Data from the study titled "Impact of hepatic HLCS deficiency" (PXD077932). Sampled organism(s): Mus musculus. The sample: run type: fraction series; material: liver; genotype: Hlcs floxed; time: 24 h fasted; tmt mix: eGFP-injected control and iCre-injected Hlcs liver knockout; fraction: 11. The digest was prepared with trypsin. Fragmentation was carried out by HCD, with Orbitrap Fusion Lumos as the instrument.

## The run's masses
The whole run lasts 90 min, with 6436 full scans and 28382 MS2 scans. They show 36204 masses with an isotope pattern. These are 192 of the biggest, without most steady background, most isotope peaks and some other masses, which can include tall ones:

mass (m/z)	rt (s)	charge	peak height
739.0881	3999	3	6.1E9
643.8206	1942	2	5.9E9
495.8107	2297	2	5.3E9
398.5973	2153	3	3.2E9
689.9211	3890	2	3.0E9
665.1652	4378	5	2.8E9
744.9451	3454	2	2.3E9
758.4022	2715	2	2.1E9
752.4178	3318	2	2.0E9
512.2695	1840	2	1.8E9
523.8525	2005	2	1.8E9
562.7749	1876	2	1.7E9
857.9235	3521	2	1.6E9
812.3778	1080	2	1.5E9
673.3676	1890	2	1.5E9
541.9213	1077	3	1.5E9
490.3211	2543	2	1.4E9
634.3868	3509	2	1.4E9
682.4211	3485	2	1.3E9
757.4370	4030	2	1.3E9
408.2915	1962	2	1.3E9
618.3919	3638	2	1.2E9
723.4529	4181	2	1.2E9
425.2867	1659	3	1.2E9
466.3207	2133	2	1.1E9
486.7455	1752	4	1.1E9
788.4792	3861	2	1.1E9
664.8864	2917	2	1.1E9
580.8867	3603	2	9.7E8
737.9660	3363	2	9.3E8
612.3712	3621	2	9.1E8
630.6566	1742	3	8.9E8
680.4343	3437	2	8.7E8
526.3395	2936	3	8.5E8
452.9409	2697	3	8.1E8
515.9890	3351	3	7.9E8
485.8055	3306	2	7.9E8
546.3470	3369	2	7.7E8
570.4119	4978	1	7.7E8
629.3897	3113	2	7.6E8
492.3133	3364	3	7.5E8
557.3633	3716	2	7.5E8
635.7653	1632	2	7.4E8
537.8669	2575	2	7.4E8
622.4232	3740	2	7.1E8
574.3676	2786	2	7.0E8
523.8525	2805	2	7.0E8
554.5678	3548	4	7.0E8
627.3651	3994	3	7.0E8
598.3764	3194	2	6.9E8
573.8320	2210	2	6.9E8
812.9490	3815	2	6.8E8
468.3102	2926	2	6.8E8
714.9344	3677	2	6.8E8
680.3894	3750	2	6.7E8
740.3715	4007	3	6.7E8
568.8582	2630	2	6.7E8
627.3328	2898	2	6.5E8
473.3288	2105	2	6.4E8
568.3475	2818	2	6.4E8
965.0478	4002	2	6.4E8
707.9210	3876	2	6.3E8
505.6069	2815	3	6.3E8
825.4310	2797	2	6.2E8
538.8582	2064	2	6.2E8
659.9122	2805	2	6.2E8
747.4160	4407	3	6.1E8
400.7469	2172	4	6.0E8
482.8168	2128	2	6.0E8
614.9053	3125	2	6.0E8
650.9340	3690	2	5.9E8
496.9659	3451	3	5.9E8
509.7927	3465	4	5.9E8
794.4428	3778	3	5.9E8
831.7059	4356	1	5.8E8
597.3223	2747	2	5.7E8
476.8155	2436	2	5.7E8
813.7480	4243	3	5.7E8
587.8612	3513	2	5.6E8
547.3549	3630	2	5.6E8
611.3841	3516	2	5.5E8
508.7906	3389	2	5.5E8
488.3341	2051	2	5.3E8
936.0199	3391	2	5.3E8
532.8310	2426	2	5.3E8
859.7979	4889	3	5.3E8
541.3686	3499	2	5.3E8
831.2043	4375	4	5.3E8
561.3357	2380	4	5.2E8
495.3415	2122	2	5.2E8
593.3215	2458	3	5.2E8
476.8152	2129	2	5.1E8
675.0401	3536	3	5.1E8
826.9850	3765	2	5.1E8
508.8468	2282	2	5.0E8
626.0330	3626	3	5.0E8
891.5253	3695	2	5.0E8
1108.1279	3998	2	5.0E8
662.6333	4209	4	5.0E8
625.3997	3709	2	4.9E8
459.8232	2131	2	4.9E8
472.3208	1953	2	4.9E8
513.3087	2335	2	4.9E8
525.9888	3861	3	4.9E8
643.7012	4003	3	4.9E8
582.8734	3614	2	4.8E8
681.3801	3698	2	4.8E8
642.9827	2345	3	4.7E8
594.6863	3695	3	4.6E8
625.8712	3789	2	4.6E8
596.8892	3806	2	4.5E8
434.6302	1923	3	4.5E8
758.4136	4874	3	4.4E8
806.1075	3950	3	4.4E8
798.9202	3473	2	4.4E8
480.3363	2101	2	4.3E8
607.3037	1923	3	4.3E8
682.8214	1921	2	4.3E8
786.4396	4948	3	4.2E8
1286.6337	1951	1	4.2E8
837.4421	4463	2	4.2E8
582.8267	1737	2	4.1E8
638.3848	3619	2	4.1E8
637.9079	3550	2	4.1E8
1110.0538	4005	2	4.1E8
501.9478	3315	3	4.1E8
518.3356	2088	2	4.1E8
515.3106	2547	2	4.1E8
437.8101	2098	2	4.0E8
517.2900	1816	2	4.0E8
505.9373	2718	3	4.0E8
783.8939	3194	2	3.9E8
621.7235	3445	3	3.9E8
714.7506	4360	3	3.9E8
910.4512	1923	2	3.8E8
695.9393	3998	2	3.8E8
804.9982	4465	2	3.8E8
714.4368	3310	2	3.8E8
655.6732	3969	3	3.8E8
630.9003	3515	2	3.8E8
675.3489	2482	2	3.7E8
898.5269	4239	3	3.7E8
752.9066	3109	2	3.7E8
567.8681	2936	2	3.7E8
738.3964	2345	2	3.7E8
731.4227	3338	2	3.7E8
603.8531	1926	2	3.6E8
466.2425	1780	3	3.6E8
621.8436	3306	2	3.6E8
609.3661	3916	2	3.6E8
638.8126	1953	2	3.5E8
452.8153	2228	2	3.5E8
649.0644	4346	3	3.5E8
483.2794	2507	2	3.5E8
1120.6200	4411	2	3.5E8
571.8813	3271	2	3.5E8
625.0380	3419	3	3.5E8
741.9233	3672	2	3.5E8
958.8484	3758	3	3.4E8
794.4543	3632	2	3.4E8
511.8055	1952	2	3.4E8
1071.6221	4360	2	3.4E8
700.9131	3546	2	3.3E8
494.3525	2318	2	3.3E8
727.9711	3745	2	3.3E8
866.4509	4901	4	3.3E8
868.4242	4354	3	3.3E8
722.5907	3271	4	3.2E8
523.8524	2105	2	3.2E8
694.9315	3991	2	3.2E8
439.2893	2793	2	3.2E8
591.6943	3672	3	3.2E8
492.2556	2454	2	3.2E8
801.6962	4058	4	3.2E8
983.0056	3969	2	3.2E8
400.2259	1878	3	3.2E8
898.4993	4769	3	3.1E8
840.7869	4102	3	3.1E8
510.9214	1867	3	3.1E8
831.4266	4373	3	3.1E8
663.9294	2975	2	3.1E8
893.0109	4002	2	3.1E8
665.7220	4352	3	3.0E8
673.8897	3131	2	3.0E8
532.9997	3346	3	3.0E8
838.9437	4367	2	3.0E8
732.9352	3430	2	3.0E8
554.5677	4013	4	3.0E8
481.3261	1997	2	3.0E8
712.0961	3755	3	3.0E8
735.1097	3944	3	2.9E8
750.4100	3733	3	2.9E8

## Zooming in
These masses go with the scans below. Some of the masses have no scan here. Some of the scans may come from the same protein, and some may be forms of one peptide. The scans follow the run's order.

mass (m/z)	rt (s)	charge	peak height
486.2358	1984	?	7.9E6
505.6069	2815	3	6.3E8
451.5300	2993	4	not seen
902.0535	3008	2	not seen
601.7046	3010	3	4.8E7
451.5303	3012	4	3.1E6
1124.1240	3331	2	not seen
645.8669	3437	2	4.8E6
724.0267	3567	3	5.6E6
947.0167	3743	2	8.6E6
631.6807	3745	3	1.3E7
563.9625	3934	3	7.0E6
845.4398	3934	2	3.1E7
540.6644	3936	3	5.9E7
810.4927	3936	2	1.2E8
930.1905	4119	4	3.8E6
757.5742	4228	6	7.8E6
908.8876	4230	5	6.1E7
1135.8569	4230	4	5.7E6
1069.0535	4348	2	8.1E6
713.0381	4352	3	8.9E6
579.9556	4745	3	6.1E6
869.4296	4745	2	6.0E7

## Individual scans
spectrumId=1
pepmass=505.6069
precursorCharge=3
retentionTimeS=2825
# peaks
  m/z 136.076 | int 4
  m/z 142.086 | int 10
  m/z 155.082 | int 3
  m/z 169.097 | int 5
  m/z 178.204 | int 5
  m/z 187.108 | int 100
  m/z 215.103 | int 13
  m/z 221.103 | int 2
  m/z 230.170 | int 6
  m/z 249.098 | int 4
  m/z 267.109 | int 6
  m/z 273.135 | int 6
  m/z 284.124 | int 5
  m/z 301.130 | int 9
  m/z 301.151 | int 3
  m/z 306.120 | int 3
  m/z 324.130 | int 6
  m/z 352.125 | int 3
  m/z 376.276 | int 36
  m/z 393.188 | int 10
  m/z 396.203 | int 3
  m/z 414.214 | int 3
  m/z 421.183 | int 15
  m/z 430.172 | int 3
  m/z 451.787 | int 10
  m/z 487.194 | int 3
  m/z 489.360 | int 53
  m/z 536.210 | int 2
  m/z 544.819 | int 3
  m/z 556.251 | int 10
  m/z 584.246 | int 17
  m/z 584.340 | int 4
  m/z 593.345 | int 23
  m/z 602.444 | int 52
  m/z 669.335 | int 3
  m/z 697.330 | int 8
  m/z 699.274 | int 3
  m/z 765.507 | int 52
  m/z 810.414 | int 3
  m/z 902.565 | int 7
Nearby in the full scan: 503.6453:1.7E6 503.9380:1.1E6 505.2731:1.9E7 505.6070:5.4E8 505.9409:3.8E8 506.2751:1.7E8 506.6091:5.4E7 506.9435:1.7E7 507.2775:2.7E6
Ion assignments: {"376.276": "y1 +K(+229.16)", "489.360": "y2 +I", "602.444": "y3 +I", "765.507": "y4 +Y", "902.565": "y5 +H", "451.787": "y5 2+", "544.819": "y7 2+ +GE", "593.345": "y8 2+ +P", "215.103": "b2 +DV", "584.340": "y8-H2O 2+", "187.108": "a2", "155.082": "internal PG", "249.098": "internal EH-H2O", "267.109": "internal EH", "273.135": "internal HY-CO", "284.124": "internal PGE", "301.130": "internal HY", "306.120": "internal GEH-H2O", "324.130": "internal GEH", "414.214": "internal HYI", "421.183": "internal PGEH", "430.172": "internal EHY", "487.194": "internal GEHY", "584.246": "internal PGEHY", "697.330": "internal PGEHYI", "136.076": "imm Y", "230.170": "intact tag"}
Best hit: DVDPGEHYIIK(+229.16)
Posterior probability: 99%

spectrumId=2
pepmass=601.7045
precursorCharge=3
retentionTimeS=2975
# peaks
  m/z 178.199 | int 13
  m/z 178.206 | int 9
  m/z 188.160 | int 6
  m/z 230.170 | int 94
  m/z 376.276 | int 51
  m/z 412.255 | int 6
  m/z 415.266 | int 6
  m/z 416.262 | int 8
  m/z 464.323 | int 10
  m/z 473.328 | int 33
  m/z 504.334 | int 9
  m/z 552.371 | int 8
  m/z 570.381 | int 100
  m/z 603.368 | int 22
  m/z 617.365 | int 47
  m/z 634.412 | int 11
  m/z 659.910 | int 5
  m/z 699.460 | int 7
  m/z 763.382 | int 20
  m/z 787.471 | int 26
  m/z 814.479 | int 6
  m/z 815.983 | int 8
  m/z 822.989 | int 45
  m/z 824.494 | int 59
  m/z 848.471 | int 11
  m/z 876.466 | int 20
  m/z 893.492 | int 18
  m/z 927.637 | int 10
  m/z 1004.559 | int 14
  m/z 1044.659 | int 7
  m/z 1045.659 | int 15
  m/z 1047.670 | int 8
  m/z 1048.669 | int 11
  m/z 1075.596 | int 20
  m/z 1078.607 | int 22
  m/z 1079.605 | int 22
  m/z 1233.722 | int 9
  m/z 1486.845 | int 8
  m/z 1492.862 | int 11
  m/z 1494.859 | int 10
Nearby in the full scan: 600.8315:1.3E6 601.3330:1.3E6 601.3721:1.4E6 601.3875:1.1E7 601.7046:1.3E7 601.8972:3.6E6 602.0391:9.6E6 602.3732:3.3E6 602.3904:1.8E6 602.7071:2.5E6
Ion assignments: {"376.276": "y1 +K(+229.16)", "473.328": "y2 +P", "570.381": "y3 +P", "927.637": "y4 +K(+229.16)", "464.323": "y4 2+", "659.910": "y7 2+ +DYL", "763.382": "b5", "876.466": "b6 +L", "1233.722": "b7 +K(+229.16)", "617.365": "b7 2+", "552.371": "y3-H2O", "848.471": "a6", "634.412": "internal YLK(+229.16)", "230.170": "intact tag"}
Best hit: (+229.16)-PGTDYLK(+229.16)PPK(+229.16)
Posterior probability: 99%

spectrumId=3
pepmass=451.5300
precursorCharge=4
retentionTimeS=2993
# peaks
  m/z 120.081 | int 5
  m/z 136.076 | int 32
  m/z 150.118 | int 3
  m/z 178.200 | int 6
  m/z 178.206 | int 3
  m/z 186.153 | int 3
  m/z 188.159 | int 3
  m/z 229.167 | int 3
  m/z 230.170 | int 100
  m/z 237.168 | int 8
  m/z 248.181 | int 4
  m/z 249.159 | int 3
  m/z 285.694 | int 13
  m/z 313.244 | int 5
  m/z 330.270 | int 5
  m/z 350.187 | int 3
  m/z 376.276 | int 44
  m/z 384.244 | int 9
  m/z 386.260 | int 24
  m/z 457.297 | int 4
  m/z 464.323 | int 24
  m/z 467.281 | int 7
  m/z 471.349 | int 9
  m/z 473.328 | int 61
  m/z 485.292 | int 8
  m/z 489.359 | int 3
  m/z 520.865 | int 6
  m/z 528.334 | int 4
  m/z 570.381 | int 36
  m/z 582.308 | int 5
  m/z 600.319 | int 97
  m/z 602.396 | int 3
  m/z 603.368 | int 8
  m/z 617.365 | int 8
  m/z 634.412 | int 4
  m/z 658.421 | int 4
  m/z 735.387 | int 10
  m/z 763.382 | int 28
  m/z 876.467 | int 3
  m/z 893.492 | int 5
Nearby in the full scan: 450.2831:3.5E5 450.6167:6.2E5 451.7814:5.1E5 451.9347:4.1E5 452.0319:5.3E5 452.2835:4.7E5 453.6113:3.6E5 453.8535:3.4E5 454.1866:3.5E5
Same neutral mass as scan 2, in a different charge state and at about the same time. Shared peaks include that scan's b5, b6, b7 2+, y1, y2, y3 and y4 2+.
Ion assignments: {"376.276": "y1 +K(+229.16)", "473.328": "y2 +P", "237.168": "y2 2+", "570.381": "y3 +P", "285.694": "y3 2+", "464.323": "y4 2+ +K(+229.16)", "520.865": "y5 2+ +L", "602.396": "y6 2+ +Y", "384.244": "b2 +(+229.16)-PG", "485.292": "b3 +T", "600.319": "b4 +D", "763.382": "b5 +Y", "876.467": "b6 +L", "617.365": "b7 2+ +K(+229.16)", "467.281": "b3-H2O", "582.308": "b4-H2O", "457.297": "a3", "735.387": "a5", "471.349": "internal LK(+229.16)", "634.412": "internal YLK(+229.16)", "136.076": "imm Y", "230.170": "intact tag"}
Best hit: (+229.16)-PGTDYLK(+229.16)PPK(+229.16)
Posterior probability: 99%

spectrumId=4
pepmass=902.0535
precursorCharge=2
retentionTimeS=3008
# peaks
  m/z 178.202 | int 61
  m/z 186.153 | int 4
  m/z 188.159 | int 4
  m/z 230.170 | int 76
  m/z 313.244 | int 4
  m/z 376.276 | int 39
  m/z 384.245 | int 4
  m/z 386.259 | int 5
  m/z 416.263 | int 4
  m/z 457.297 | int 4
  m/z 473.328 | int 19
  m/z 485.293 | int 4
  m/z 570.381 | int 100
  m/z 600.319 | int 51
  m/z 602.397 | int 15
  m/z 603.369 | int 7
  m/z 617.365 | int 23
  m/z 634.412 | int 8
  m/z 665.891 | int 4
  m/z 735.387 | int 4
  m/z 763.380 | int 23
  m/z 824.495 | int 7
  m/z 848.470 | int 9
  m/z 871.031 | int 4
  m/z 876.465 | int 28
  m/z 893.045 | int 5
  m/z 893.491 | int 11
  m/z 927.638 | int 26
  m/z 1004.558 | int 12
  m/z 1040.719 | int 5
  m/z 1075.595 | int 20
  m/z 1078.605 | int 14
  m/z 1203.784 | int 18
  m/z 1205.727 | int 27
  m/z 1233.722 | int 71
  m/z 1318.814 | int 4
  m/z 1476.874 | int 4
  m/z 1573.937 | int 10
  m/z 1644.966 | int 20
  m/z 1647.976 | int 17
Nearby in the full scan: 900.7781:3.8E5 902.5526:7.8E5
The same neutral mass as scan 2, at another charge. The peaks in common include scan 2's b5, b6, b7, b7 2+, y1, y2, y3 and y4.
Ion assignments: {"376.276": "y1 +K(+229.16)", "473.328": "y2 +P", "570.381": "y3 +P", "927.638": "y4 +K(+229.16)", "1040.719": "y5 +L", "1203.784": "y6 +Y", "602.397": "y6 2+", "1318.814": "y7 +D", "1476.874": "y9 +GT", "384.245": "b2 +(+229.16)-PG", "485.293": "b3 +T", "600.319": "b4 +D", "763.380": "b5 +Y", "876.465": "b6 +L", "1233.722": "b7 +K(+229.16)", "617.365": "b7 2+", "665.891": "b8 2+ +P", "457.297": "a3", "735.387": "a5", "848.470": "a6", "1205.727": "a7", "893.045": "prec-H2O 2+", "634.412": "internal YLK(+229.16)", "230.170": "intact tag"}
Best hit: (+229.16)-PGTDYLK(+229.16)PPK(+229.16)
Posterior probability: 99%

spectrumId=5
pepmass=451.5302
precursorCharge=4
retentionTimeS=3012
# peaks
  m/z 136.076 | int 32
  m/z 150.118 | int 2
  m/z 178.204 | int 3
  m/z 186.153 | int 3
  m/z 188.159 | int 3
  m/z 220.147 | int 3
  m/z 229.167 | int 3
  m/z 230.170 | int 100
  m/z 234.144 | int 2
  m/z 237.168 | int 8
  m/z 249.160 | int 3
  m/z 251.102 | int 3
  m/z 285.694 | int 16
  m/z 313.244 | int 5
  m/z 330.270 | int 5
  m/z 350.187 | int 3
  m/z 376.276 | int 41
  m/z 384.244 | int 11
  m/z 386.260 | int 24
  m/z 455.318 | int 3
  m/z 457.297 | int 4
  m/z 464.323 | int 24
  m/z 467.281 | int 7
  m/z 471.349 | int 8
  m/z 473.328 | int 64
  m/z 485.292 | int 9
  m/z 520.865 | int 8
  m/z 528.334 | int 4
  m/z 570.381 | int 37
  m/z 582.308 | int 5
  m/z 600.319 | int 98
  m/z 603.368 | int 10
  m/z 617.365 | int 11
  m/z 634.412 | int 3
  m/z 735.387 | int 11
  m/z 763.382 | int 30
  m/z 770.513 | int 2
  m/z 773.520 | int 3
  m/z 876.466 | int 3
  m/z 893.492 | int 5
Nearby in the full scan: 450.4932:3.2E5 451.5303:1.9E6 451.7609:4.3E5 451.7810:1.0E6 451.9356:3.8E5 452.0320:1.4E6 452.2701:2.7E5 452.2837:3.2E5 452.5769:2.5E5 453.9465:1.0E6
Same neutral mass as scan 2, at another charge. The peaks in common include that scan's b5, b6, b7 2+, y1, y2, y3 and y4 2+.
Ion assignments: {"376.276": "y1 +K(+229.16)", "473.328": "y2 +P", "237.168": "y2 2+", "570.381": "y3 +P", "285.694": "y3 2+", "464.323": "y4 2+ +K(+229.16)", "520.865": "y5 2+ +L", "384.244": "b2 +(+229.16)-PG", "485.292": "b3 +T", "600.319": "b4 +D", "763.382": "b5 +Y", "876.466": "b6 +L", "617.365": "b7 2+ +K(+229.16)", "455.318": "y2-H2O", "467.281": "b3-H2O", "582.308": "b4-H2O", "457.297": "a3", "735.387": "a5", "471.349": "internal LK(+229.16)", "634.412": "internal YLK(+229.16)", "136.076": "imm Y", "230.170": "intact tag"}
Best hit: (+229.16)-PGTDYLK(+229.16)PPK(+229.16)
Posterior probability: 99%

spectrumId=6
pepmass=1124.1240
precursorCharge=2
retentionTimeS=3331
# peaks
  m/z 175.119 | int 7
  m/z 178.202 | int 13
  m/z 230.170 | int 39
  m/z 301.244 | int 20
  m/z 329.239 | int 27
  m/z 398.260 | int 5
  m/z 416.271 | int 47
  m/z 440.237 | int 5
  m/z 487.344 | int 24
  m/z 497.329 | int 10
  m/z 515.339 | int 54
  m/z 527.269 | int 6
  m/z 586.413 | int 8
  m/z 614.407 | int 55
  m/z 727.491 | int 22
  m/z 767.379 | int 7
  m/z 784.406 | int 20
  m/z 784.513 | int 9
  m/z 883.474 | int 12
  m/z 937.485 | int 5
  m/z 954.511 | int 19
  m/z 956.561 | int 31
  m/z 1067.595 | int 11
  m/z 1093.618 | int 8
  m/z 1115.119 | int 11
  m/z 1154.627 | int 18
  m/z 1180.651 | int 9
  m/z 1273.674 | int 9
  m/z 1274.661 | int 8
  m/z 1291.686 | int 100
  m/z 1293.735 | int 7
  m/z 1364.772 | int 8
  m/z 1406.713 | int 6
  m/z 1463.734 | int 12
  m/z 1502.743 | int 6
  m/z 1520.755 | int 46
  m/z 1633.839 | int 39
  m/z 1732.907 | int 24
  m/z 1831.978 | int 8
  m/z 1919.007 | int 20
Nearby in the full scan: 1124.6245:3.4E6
Ion assignments: {"175.119": "y1 +R", "440.237": "y4 +GHA", "527.269": "y5 +S", "784.406": "y8 +GSI", "883.474": "y9 +V", "954.511": "y10 +A", "1067.595": "y11 +L", "1154.627": "y12 +S", "1291.686": "y13 +H", "1406.713": "y14 +D", "1463.734": "y15 +G", "1520.755": "y16 +G", "1633.839": "y17 +L", "1732.907": "y18 +V", "1831.978": "y19 +V", "1919.007": "y20 +S", "329.239": "b1 +(+229.16)-V", "416.271": "b2 +S", "515.339": "b3 +V", "614.407": "b4 +V", "727.491": "b5 +L", "784.513": "b6 +G", "956.561": "b8 +GD", "1093.618": "b9 +H", "1180.651": "b10 +S", "1293.735": "b11 +L", "1364.772": "b12 +A", "767.379": "y8-NH3", "937.485": "y10-NH3", "1273.674": "y13-H2O", "1274.661": "y13-NH3", "1502.743": "y16-H2O", "398.260": "b2-H2O", "497.329": "b3-H2O", "301.244": "a1", "487.344": "a3", "586.413": "a4", "1115.119": "prec-H2O 2+", "230.170": "intact tag"}
Best hit: (+229.16)-VSVVLGGDHSLAVGSISGHAR
Posterior probability: 99%

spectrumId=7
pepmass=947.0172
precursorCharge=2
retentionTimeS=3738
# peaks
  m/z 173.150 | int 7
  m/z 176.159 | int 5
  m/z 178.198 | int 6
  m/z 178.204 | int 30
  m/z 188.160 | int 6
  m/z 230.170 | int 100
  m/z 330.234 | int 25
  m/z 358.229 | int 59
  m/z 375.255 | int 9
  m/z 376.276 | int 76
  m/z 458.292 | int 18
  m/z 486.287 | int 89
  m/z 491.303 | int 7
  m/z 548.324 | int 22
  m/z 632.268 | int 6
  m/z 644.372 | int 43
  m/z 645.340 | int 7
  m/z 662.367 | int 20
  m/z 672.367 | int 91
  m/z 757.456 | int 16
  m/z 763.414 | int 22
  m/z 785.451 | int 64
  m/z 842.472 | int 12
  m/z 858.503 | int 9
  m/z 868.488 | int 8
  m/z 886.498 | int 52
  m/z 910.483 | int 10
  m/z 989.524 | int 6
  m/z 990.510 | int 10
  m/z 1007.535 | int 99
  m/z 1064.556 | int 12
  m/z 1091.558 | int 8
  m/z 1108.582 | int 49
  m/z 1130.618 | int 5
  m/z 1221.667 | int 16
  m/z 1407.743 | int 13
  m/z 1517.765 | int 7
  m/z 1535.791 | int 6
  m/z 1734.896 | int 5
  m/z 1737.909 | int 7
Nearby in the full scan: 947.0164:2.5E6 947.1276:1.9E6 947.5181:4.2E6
Ion assignments: {"376.276": "y1 +K(+229.16)", "491.303": "y2 +D", "548.324": "y3 +G", "662.367": "y4 +N", "763.414": "y5 +T", "910.483": "y6 +F", "1007.535": "y7 +P", "1108.582": "y8 +T", "1221.667": "y9 +I", "1407.743": "y10 +W", "1535.791": "y11 +Q", "358.229": "b1 +(+229.16)-Q", "486.287": "b2 +Q", "672.367": "b3 +W", "785.451": "b4 +I", "886.498": "b5 +T", "1130.618": "b7 +PF", "1517.765": "b11", "645.340": "y4-NH3", "989.524": "y7-H2O", "990.510": "y7-NH3", "1091.558": "y8-NH3", "868.488": "b5-H2O", "330.234": "a1", "458.292": "a2", "644.372": "a3", "757.456": "a4", "858.503": "a5", "632.268": "internal PFTNGD", "230.170": "intact tag"}
Best hit: (+229.16)-QQWITPFTNGDK(+229.16)
Posterior probability: 99%

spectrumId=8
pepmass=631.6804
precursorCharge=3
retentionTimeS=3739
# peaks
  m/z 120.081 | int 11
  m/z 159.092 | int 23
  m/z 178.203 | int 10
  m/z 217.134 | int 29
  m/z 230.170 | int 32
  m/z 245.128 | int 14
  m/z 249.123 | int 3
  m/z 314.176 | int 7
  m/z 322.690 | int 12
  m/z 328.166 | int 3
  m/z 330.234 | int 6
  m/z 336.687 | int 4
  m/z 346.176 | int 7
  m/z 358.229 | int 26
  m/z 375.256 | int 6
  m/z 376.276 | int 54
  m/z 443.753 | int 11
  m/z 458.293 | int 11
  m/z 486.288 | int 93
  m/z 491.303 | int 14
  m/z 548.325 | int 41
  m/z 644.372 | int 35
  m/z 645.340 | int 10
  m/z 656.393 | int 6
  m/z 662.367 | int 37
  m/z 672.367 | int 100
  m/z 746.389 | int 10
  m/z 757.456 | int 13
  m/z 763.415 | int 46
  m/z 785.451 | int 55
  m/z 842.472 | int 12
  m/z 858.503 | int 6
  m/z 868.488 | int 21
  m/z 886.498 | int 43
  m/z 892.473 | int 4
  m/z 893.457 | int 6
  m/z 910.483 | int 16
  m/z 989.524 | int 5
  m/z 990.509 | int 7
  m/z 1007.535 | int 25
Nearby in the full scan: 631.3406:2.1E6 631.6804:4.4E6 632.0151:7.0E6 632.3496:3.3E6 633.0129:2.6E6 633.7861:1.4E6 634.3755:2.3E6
Same neutral mass as scan 7, in a different charge state and at about the same time. Shared peaks include scan 7's b5, y1, y2, y3, y4, y5, y6 and y7.
Ion assignments: {"376.276": "y1 +K(+229.16)", "491.303": "y2 +D", "548.325": "y3 +G", "662.367": "y4 +N", "763.415": "y5 +T", "910.483": "y6 +F", "1007.535": "y7 +P", "358.229": "b1 +(+229.16)-Q", "486.288": "b2 +Q", "672.367": "b3 +W", "785.451": "b4 +I", "886.498": "b5 +T", "645.340": "y4-NH3", "746.389": "y5-NH3", "892.473": "y6-H2O", "893.457": "y6-NH3", "989.524": "y7-H2O", "990.509": "y7-NH3", "868.488": "b5-H2O", "330.234": "a1", "458.293": "a2", "644.372": "a3", "757.456": "a4", "858.503": "a5", "217.134": "internal PF-CO", "245.128": "internal PF", "249.123": "internal FT", "328.166": "internal TPF-H2O", "346.176": "internal TPF", "120.081": "imm F", "159.092": "imm W", "230.170": "intact tag"}
Best hit: (+229.16)-QQWITPFTNGDK(+229.16)
Posterior probability: 99%

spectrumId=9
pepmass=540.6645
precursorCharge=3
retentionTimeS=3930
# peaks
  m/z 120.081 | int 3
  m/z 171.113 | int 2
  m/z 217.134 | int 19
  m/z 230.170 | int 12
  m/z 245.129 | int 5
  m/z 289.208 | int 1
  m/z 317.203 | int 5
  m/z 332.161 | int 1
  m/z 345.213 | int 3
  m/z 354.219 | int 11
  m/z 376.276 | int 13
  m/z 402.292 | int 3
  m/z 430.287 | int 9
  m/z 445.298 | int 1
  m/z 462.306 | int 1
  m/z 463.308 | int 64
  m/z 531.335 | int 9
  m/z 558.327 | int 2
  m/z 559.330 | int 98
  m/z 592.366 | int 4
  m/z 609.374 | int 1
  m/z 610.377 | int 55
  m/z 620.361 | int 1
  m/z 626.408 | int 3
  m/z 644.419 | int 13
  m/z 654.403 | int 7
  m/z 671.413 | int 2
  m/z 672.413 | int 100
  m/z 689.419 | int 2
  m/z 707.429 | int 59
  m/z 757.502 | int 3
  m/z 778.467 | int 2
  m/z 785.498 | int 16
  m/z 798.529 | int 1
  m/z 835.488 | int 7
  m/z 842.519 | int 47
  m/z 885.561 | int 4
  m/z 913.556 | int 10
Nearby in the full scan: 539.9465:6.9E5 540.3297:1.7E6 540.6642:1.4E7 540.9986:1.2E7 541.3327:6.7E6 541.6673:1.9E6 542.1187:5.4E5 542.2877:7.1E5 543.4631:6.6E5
Ion assignments: {"376.276": "y1 +K(+229.16)", "463.308": "y2 +S", "610.377": "y3 +F", "707.429": "y4 +P", "354.219": "y4 2+", "778.467": "y5 +A", "835.488": "y6 +G", "531.335": "y8 2+ +II", "317.203": "b1 +(+229.16)-S", "430.287": "b2 +L", "559.330": "b3 +E", "672.413": "b4 +I", "785.498": "b5 +I", "842.519": "b6 +G", "913.556": "b7 +A", "445.298": "y2-H2O", "592.366": "y3-H2O", "689.419": "y4-H2O", "345.213": "y4-H2O 2+", "654.403": "b4-H2O", "289.208": "a1", "402.292": "a2", "644.419": "a4", "757.502": "a5", "885.561": "a7", "171.113": "internal IG", "217.134": "internal PF-CO", "245.129": "internal PF", "332.161": "internal PFS", "120.081": "imm F", "230.170": "intact tag"}
Best hit: (+229.16)-SLEIIGAPFSK(+229.16)
Posterior probability: 99%

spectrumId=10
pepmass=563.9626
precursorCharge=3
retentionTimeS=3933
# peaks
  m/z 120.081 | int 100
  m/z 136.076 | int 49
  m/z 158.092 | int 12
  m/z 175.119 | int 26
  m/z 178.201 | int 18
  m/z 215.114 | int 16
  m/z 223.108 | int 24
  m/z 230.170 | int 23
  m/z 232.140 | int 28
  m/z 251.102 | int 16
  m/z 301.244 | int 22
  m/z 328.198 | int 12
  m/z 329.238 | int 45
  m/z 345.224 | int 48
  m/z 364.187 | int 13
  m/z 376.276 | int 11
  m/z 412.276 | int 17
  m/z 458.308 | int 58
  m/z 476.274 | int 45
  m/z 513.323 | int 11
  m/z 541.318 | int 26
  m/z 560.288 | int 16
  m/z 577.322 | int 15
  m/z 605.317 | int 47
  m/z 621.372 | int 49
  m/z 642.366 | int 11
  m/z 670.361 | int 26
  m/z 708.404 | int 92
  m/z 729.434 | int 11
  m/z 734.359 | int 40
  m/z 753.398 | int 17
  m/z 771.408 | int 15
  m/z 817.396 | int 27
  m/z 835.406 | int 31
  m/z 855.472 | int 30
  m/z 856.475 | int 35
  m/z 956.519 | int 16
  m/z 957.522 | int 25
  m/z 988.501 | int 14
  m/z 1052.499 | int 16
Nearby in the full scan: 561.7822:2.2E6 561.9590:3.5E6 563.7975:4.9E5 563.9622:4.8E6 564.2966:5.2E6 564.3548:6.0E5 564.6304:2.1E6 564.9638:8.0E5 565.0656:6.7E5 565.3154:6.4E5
Ion assignments: {"175.119": "y1 +R", "232.140": "y2 +G", "345.224": "y3 +L", "458.308": "y4 +L", "621.372": "y5 +Y", "708.404": "y6 +S", "855.472": "y7 +F", "956.519": "y8 +T", "329.238": "b1 +(+229.16)-V", "476.274": "b2 +M(+15.99)", "605.317": "b3 +E", "734.359": "b4 +E", "835.406": "b5 +T", "158.092": "y1-NH3", "215.114": "y2-NH3", "328.198": "y3-NH3", "412.276": "b2-CH4SO", "541.318": "b3-CH4SO", "670.361": "b4-CH4SO", "771.408": "b5-CH4SO", "817.396": "b5-H2O", "301.244": "a1", "577.322": "a3", "223.108": "internal SY-CO", "251.102": "internal SY", "364.187": "internal SYL", "120.081": "imm F", "136.076": "imm Y", "230.170": "intact tag"}
Best hit: (+229.16)-VM(+15.99)EETFSYLLGR
Posterior probability: 99%

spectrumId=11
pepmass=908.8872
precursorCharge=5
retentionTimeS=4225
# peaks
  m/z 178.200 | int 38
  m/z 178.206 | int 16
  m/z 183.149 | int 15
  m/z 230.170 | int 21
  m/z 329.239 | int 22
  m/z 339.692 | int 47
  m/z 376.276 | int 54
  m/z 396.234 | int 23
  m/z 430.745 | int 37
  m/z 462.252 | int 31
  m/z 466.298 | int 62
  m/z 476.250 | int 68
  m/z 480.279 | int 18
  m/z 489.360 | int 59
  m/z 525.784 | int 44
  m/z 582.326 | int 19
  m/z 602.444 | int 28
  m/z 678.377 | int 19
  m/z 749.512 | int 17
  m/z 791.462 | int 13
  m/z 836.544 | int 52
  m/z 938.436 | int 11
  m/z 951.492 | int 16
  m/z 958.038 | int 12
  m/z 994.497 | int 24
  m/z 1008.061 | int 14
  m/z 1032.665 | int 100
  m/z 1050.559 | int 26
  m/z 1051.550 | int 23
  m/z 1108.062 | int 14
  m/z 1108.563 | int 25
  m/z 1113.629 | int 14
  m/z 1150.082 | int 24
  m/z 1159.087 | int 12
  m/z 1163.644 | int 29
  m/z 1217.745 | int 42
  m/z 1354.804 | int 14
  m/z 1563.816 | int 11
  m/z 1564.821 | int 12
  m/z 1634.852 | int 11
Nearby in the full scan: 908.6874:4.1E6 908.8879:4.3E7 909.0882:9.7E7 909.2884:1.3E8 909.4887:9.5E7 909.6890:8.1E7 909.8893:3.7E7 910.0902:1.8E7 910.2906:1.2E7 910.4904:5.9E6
Ion assignments: {"376.276": "y1 +K(+229.16)", "489.360": "y2 +L", "602.444": "y3 +L", "749.512": "y4 +F", "836.544": "y5 +S", "1032.665": "y7 +PV", "1217.745": "y9 +GQ", "1354.804": "y10 +H", "1008.061": "y17 2+", "329.239": "b1 +(+229.16)-V", "466.298": "b2 +H", "678.377": "b4 +PD", "339.692": "b4 2+", "791.462": "b5 +L", "396.234": "b5 2+", "951.492": "b6 +C(+57.02)", "476.250": "b6 2+", "1050.559": "b7 +V", "525.784": "b7 2+", "1163.644": "b8 +I", "582.326": "b8 2+", "1563.816": "b11 +WVD", "1634.852": "b12 +A", "994.497": "b15 2+ +HTD", "1108.062": "b17 2+ +IN", "1108.563": "b28 3+", "1150.082": "b18-NH3 2+", "230.170": "intact tag", "1564.821": "b11 isotope"}
Best hit: (+229.16)-VHPDLC(+57.02)VIWVDAHTDINTPLTTSSGNLHGQPVSFLLK(+229.16)
Posterior probability: 99%

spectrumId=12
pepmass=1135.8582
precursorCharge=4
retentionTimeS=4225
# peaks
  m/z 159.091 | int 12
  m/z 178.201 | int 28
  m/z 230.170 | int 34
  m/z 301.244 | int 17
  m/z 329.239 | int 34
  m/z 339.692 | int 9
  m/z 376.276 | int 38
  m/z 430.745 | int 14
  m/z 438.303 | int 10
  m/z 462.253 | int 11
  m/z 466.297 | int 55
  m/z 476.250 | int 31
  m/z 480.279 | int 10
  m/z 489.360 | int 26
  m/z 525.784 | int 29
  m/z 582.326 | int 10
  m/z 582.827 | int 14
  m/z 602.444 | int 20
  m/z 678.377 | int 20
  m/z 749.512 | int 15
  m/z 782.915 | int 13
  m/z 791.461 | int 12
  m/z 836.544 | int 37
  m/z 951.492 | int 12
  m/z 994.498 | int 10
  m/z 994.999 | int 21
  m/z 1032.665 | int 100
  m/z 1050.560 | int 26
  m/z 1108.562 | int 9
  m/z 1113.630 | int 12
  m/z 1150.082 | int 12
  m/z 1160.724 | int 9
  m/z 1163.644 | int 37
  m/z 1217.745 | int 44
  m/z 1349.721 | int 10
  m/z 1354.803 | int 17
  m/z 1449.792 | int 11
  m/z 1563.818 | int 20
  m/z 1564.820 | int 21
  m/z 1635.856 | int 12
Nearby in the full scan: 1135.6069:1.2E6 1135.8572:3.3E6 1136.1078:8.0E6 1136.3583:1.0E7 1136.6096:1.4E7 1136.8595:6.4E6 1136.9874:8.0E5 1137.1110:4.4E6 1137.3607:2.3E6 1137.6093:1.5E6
The same neutral mass as scan 11, in a different charge state and at about the same time. Recurring here: scan 11's y1, y2, y3, y4, y5, y7, y9 and y10.
Ion assignments: {"376.276": "y1 +K(+229.16)", "489.360": "y2 +L", "602.444": "y3 +L", "749.512": "y4 +F", "836.544": "y5 +S", "1032.665": "y7 +PV", "1160.724": "y8 +Q", "1217.745": "y9 +G", "1354.803": "y10 +H", "329.239": "b1 +(+229.16)-V", "466.297": "b2 +H", "678.377": "b4 +PD", "339.692": "b4 2+", "791.461": "b5 +L", "951.492": "b6 +C(+57.02)", "476.250": "b6 2+", "1050.560": "b7 +V", "525.784": "b7 2+", "1163.644": "b8 +I", "582.326": "b8 2+", "1349.721": "b9 +W", "1563.818": "b11 +VD", "994.498": "b15 2+", "1108.562": "b28 3+", "1150.082": "b18-NH3 2+", "301.244": "a1", "438.303": "a2", "159.091": "imm W", "230.170": "intact tag", "994.999": "b15 2+ isotope", "1564.820": "b11 isotope"}
Best hit: (+229.16)-VHPDLC(+57.02)VIWVDAHTDINTPLTTSSGNLHGQPVSFLLK(+229.16)
Posterior probability: 99%

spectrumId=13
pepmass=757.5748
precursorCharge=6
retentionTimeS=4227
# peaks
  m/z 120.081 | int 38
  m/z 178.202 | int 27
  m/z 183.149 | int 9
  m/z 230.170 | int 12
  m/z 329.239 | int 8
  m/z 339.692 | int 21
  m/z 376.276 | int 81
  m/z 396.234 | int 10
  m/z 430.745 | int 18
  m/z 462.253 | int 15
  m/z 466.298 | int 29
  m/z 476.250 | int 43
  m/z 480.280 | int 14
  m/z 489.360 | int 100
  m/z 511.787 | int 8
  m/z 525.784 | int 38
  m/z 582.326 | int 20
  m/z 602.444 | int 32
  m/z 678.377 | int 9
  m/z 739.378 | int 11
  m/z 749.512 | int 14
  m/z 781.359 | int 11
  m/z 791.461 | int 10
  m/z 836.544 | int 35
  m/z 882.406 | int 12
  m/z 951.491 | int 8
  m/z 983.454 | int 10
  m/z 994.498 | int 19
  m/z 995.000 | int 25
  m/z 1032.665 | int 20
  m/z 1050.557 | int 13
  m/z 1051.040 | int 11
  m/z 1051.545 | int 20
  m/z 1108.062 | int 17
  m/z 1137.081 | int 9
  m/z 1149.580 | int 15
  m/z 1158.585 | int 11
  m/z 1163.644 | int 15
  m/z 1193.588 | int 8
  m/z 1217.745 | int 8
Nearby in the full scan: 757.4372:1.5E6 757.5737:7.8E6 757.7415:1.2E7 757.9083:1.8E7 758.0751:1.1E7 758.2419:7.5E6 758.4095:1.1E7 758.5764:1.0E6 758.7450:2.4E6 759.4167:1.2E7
The same neutral mass as scan 12, at another charge and at about the same time. Recurring here: that scan's b15 2+, y1, y2, y3, y4, y5, y7 and y9.
Ion assignments: {"376.276": "y1 +K(+229.16)", "489.360": "y2 +L", "602.444": "y3 +L", "749.512": "y4 +F", "836.544": "y5 +S", "1032.665": "y7 +PV", "1217.745": "y9 +GQ", "329.239": "b1 +(+229.16)-V", "466.298": "b2 +H", "678.377": "b4 +PD", "339.692": "b4 2+", "791.461": "b5 +L", "396.234": "b5 2+", "951.491": "b6 +C(+57.02)", "476.250": "b6 2+", "1050.557": "b7 +V", "525.784": "b7 2+", "1163.644": "b8 +I", "582.326": "b8 2+", "994.498": "b15 2+", "1051.040": "b16 2+ +I", "1108.062": "b17 2+ +N", "1158.585": "b18 2+ +T", "1149.580": "b18-H2O 2+", "120.081": "imm F", "230.170": "intact tag", "995.000": "b15 2+ isotope", "1051.545": "b16 2+ isotope"}
Best hit: (+229.16)-VHPDLC(+57.02)VIWVDAHTDINTPLTTSSGNLHGQPVSFLLK(+229.16)
Posterior probability: 99%

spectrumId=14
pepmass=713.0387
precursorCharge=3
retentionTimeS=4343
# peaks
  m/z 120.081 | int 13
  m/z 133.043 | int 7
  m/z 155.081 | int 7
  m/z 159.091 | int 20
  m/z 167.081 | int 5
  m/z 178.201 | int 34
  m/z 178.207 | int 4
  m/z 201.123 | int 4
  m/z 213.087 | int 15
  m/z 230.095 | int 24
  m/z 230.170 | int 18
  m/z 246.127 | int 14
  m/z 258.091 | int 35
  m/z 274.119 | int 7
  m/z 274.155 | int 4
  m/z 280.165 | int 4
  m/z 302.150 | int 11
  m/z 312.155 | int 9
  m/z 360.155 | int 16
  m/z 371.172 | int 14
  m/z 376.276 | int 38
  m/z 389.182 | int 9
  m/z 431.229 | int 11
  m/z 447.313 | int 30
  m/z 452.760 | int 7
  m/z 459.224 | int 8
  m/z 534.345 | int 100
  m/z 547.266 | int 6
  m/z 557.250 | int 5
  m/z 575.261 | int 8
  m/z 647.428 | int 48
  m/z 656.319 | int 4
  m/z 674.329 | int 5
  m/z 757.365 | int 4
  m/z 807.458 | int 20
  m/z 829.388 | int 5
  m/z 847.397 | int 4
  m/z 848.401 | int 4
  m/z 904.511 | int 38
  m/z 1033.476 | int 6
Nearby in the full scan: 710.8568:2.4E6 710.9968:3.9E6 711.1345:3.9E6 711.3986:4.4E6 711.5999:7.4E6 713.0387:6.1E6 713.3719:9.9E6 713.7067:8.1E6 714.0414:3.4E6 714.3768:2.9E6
Ion assignments: {"376.276": "y1 +K(+229.16)", "447.313": "y2 +A", "534.345": "y3 +S", "647.428": "y4 +I", "807.458": "y5 +C(+57.02)", "904.511": "y6 +P", "452.760": "y6 2+", "360.155": "b3 +FPD", "459.224": "b4 +V", "847.397": "b8", "1033.476": "b9 +W", "829.388": "b8-H2O", "431.229": "a4", "155.081": "internal PG", "201.123": "internal VT", "213.087": "internal PD", "230.095": "internal PC(+57.02)-CO", "258.091": "internal PC(+57.02)", "274.119": "internal SW", "302.150": "internal PGF", "312.155": "internal PDV", "371.172": "internal PC(+57.02)I", "389.182": "internal PGFS", "575.261": "internal PGFSW", "674.329": "internal PGFSWV", "120.081": "imm F", "133.043": "imm C(cam)", "159.091": "imm W", "230.170": "intact tag", "848.401": "b8 isotope"}
Best hit: FPDVPGFSWVTPC(+57.02)ISAK(+229.16)
Posterior probability: 99%

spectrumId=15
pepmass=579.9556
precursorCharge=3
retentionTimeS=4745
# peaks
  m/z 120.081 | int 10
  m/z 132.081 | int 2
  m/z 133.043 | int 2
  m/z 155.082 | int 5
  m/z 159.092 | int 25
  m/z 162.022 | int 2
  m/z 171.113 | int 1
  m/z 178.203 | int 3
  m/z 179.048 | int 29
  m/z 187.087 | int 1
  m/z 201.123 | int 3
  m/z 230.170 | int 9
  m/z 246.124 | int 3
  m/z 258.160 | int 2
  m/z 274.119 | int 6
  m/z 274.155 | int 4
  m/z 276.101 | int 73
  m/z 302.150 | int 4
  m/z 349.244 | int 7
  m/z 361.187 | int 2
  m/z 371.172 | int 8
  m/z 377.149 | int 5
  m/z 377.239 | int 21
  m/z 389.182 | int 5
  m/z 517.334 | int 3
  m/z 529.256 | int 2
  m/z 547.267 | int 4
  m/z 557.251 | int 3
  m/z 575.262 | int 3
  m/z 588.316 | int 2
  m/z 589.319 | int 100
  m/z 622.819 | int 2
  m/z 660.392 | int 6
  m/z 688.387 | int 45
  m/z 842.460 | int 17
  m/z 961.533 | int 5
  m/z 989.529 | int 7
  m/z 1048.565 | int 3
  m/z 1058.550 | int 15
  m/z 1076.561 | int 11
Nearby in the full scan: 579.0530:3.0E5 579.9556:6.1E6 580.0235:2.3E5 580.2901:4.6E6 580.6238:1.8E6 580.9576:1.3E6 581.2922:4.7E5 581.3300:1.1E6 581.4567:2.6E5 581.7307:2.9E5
Ion assignments: {"179.048": "y1 +C(+57.02)", "276.101": "y2 +P", "377.149": "y3 +T", "377.239": "b1 +(+229.16)-F", "589.319": "b3 +PD", "688.387": "b4 +V", "842.460": "b6 +PG", "989.529": "b7 +F", "1076.561": "b8 +S", "1058.550": "b8-H2O", "349.244": "a1", "660.392": "a4", "961.533": "a7", "1048.565": "a8", "155.082": "internal PG", "201.123": "internal VT", "246.124": "internal SW-CO", "274.119": "internal SW", "302.150": "internal PGF", "389.182": "internal PGFS", "575.262": "internal PGFSW", "120.081": "imm F", "133.043": "imm C(cam)", "159.092": "imm W", "230.170": "intact tag"}
Best hit: (+229.16)-FPDVPGFSWVTPC(+57.02)
Posterior probability: 99%

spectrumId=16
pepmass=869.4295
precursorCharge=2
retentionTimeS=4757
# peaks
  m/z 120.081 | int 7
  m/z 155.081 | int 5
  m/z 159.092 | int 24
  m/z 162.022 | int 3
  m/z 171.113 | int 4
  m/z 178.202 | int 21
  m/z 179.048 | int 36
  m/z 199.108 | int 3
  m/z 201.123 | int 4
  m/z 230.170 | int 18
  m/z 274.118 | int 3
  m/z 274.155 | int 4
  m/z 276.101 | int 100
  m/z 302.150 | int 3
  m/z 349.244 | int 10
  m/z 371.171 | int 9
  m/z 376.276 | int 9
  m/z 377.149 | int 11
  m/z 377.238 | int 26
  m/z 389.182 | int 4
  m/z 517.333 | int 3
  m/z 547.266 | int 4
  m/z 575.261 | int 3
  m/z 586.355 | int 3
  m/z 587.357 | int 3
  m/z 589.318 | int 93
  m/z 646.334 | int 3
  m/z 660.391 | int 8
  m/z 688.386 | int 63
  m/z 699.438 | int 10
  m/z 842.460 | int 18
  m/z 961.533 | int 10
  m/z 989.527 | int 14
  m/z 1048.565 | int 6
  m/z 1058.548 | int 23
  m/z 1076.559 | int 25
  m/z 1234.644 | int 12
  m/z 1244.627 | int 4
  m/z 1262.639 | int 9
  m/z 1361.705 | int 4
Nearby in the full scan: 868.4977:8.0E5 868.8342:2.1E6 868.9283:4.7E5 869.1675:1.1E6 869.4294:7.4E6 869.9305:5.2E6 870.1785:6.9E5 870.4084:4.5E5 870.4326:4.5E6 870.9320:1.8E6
The same neutral mass as scan 15, in a different charge state and at about the same time. The peaks in common include that scan's b3, b4, b6, b7, b8, y1, y2 and y3.
Ion assignments: {"179.048": "y1 +C(+57.02)", "276.101": "y2 +P", "377.149": "y3 +T", "377.238": "b1 +(+229.16)-F", "589.318": "b3 +PD", "688.386": "b4 +V", "842.460": "b6 +PG", "989.527": "b7 +F", "1076.559": "b8 +S", "1262.639": "b9 +W", "1361.705": "b10 +V", "1058.548": "b8-H2O", "1244.627": "b9-H2O", "349.244": "a1", "660.391": "a4", "961.533": "a7", "1048.565": "a8", "1234.644": "a9", "155.081": "internal PG", "171.113": "internal TP-CO", "199.108": "internal TP", "201.123": "internal VT", "274.118": "internal SW", "302.150": "internal PGF", "389.182": "internal PGFS", "575.261": "internal PGFSW", "120.081": "imm F", "159.092": "imm W", "230.170": "intact tag"}
Best hit: (+229.16)-FPDVPGFSWVTPC(+57.02)
Posterior probability: 99%

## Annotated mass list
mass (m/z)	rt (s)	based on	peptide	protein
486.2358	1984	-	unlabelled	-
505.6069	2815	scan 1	DVDPGEHYIIK(+229.16)	Arg1
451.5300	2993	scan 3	(+229.16)-PGTDYLK(+229.16)PPK(+229.16)	Arg1
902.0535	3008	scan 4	(+229.16)-PGTDYLK(+229.16)PPK(+229.16)	Arg1
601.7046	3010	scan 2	(+229.16)-PGTDYLK(+229.16)PPK(+229.16)	Arg1
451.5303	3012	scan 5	(+229.16)-PGTDYLK(+229.16)PPK(+229.16)	Arg1
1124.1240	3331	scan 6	(+229.16)-VSVVLGGDHSLAVGSISGHAR	Arg1
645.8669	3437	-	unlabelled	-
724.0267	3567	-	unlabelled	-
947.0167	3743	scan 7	(+229.16)-QQWITPFTNGDK(+229.16)	Acads
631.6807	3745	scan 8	(+229.16)-QQWITPFTNGDK(+229.16)	Acads
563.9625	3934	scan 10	(+229.16)-VM(+15.99)EETFSYLLGR	Arg1
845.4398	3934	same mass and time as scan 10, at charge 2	(+229.16)-VM(+15.99)EETFSYLLGR	Arg1
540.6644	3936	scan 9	(+229.16)-SLEIIGAPFSK(+229.16)	Arg1
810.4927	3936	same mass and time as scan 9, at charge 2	(+229.16)-SLEIIGAPFSK(+229.16)	Arg1
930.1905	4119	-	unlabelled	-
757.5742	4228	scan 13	(+229.16)-VHPDLC(+57.02)VIWVDAHTDINTPLTTSSGNLHGQPVSFLLK(+229.16)	Arg1
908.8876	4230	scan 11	(+229.16)-VHPDLC(+57.02)VIWVDAHTDINTPLTTSSGNLHGQPVSFLLK(+229.16)	Arg1
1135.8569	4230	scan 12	(+229.16)-VHPDLC(+57.02)VIWVDAHTDINTPLTTSSGNLHGQPVSFLLK(+229.16)	Arg1
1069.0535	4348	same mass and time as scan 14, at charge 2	FPDVPGFSWVTPC(+57.02)ISAK(+229.16)	Arg1
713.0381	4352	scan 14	FPDVPGFSWVTPC(+57.02)ISAK(+229.16)	Arg1
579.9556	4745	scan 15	(+229.16)-FPDVPGFSWVTPC(+57.02)	Arg1
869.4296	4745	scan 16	(+229.16)-FPDVPGFSWVTPC(+57.02)	Arg1

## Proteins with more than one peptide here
- Scans 1, 2, 3, 4, 5, 6, 9, 10, 11, 12, 13, 14, 15 and 16: 8 peptides of Arginase-1 (Arg1, Q61176). These scans cover residues 7-17, 93-150, 156-172, 181-191, 211-222 and 314-323 of its 323 residues.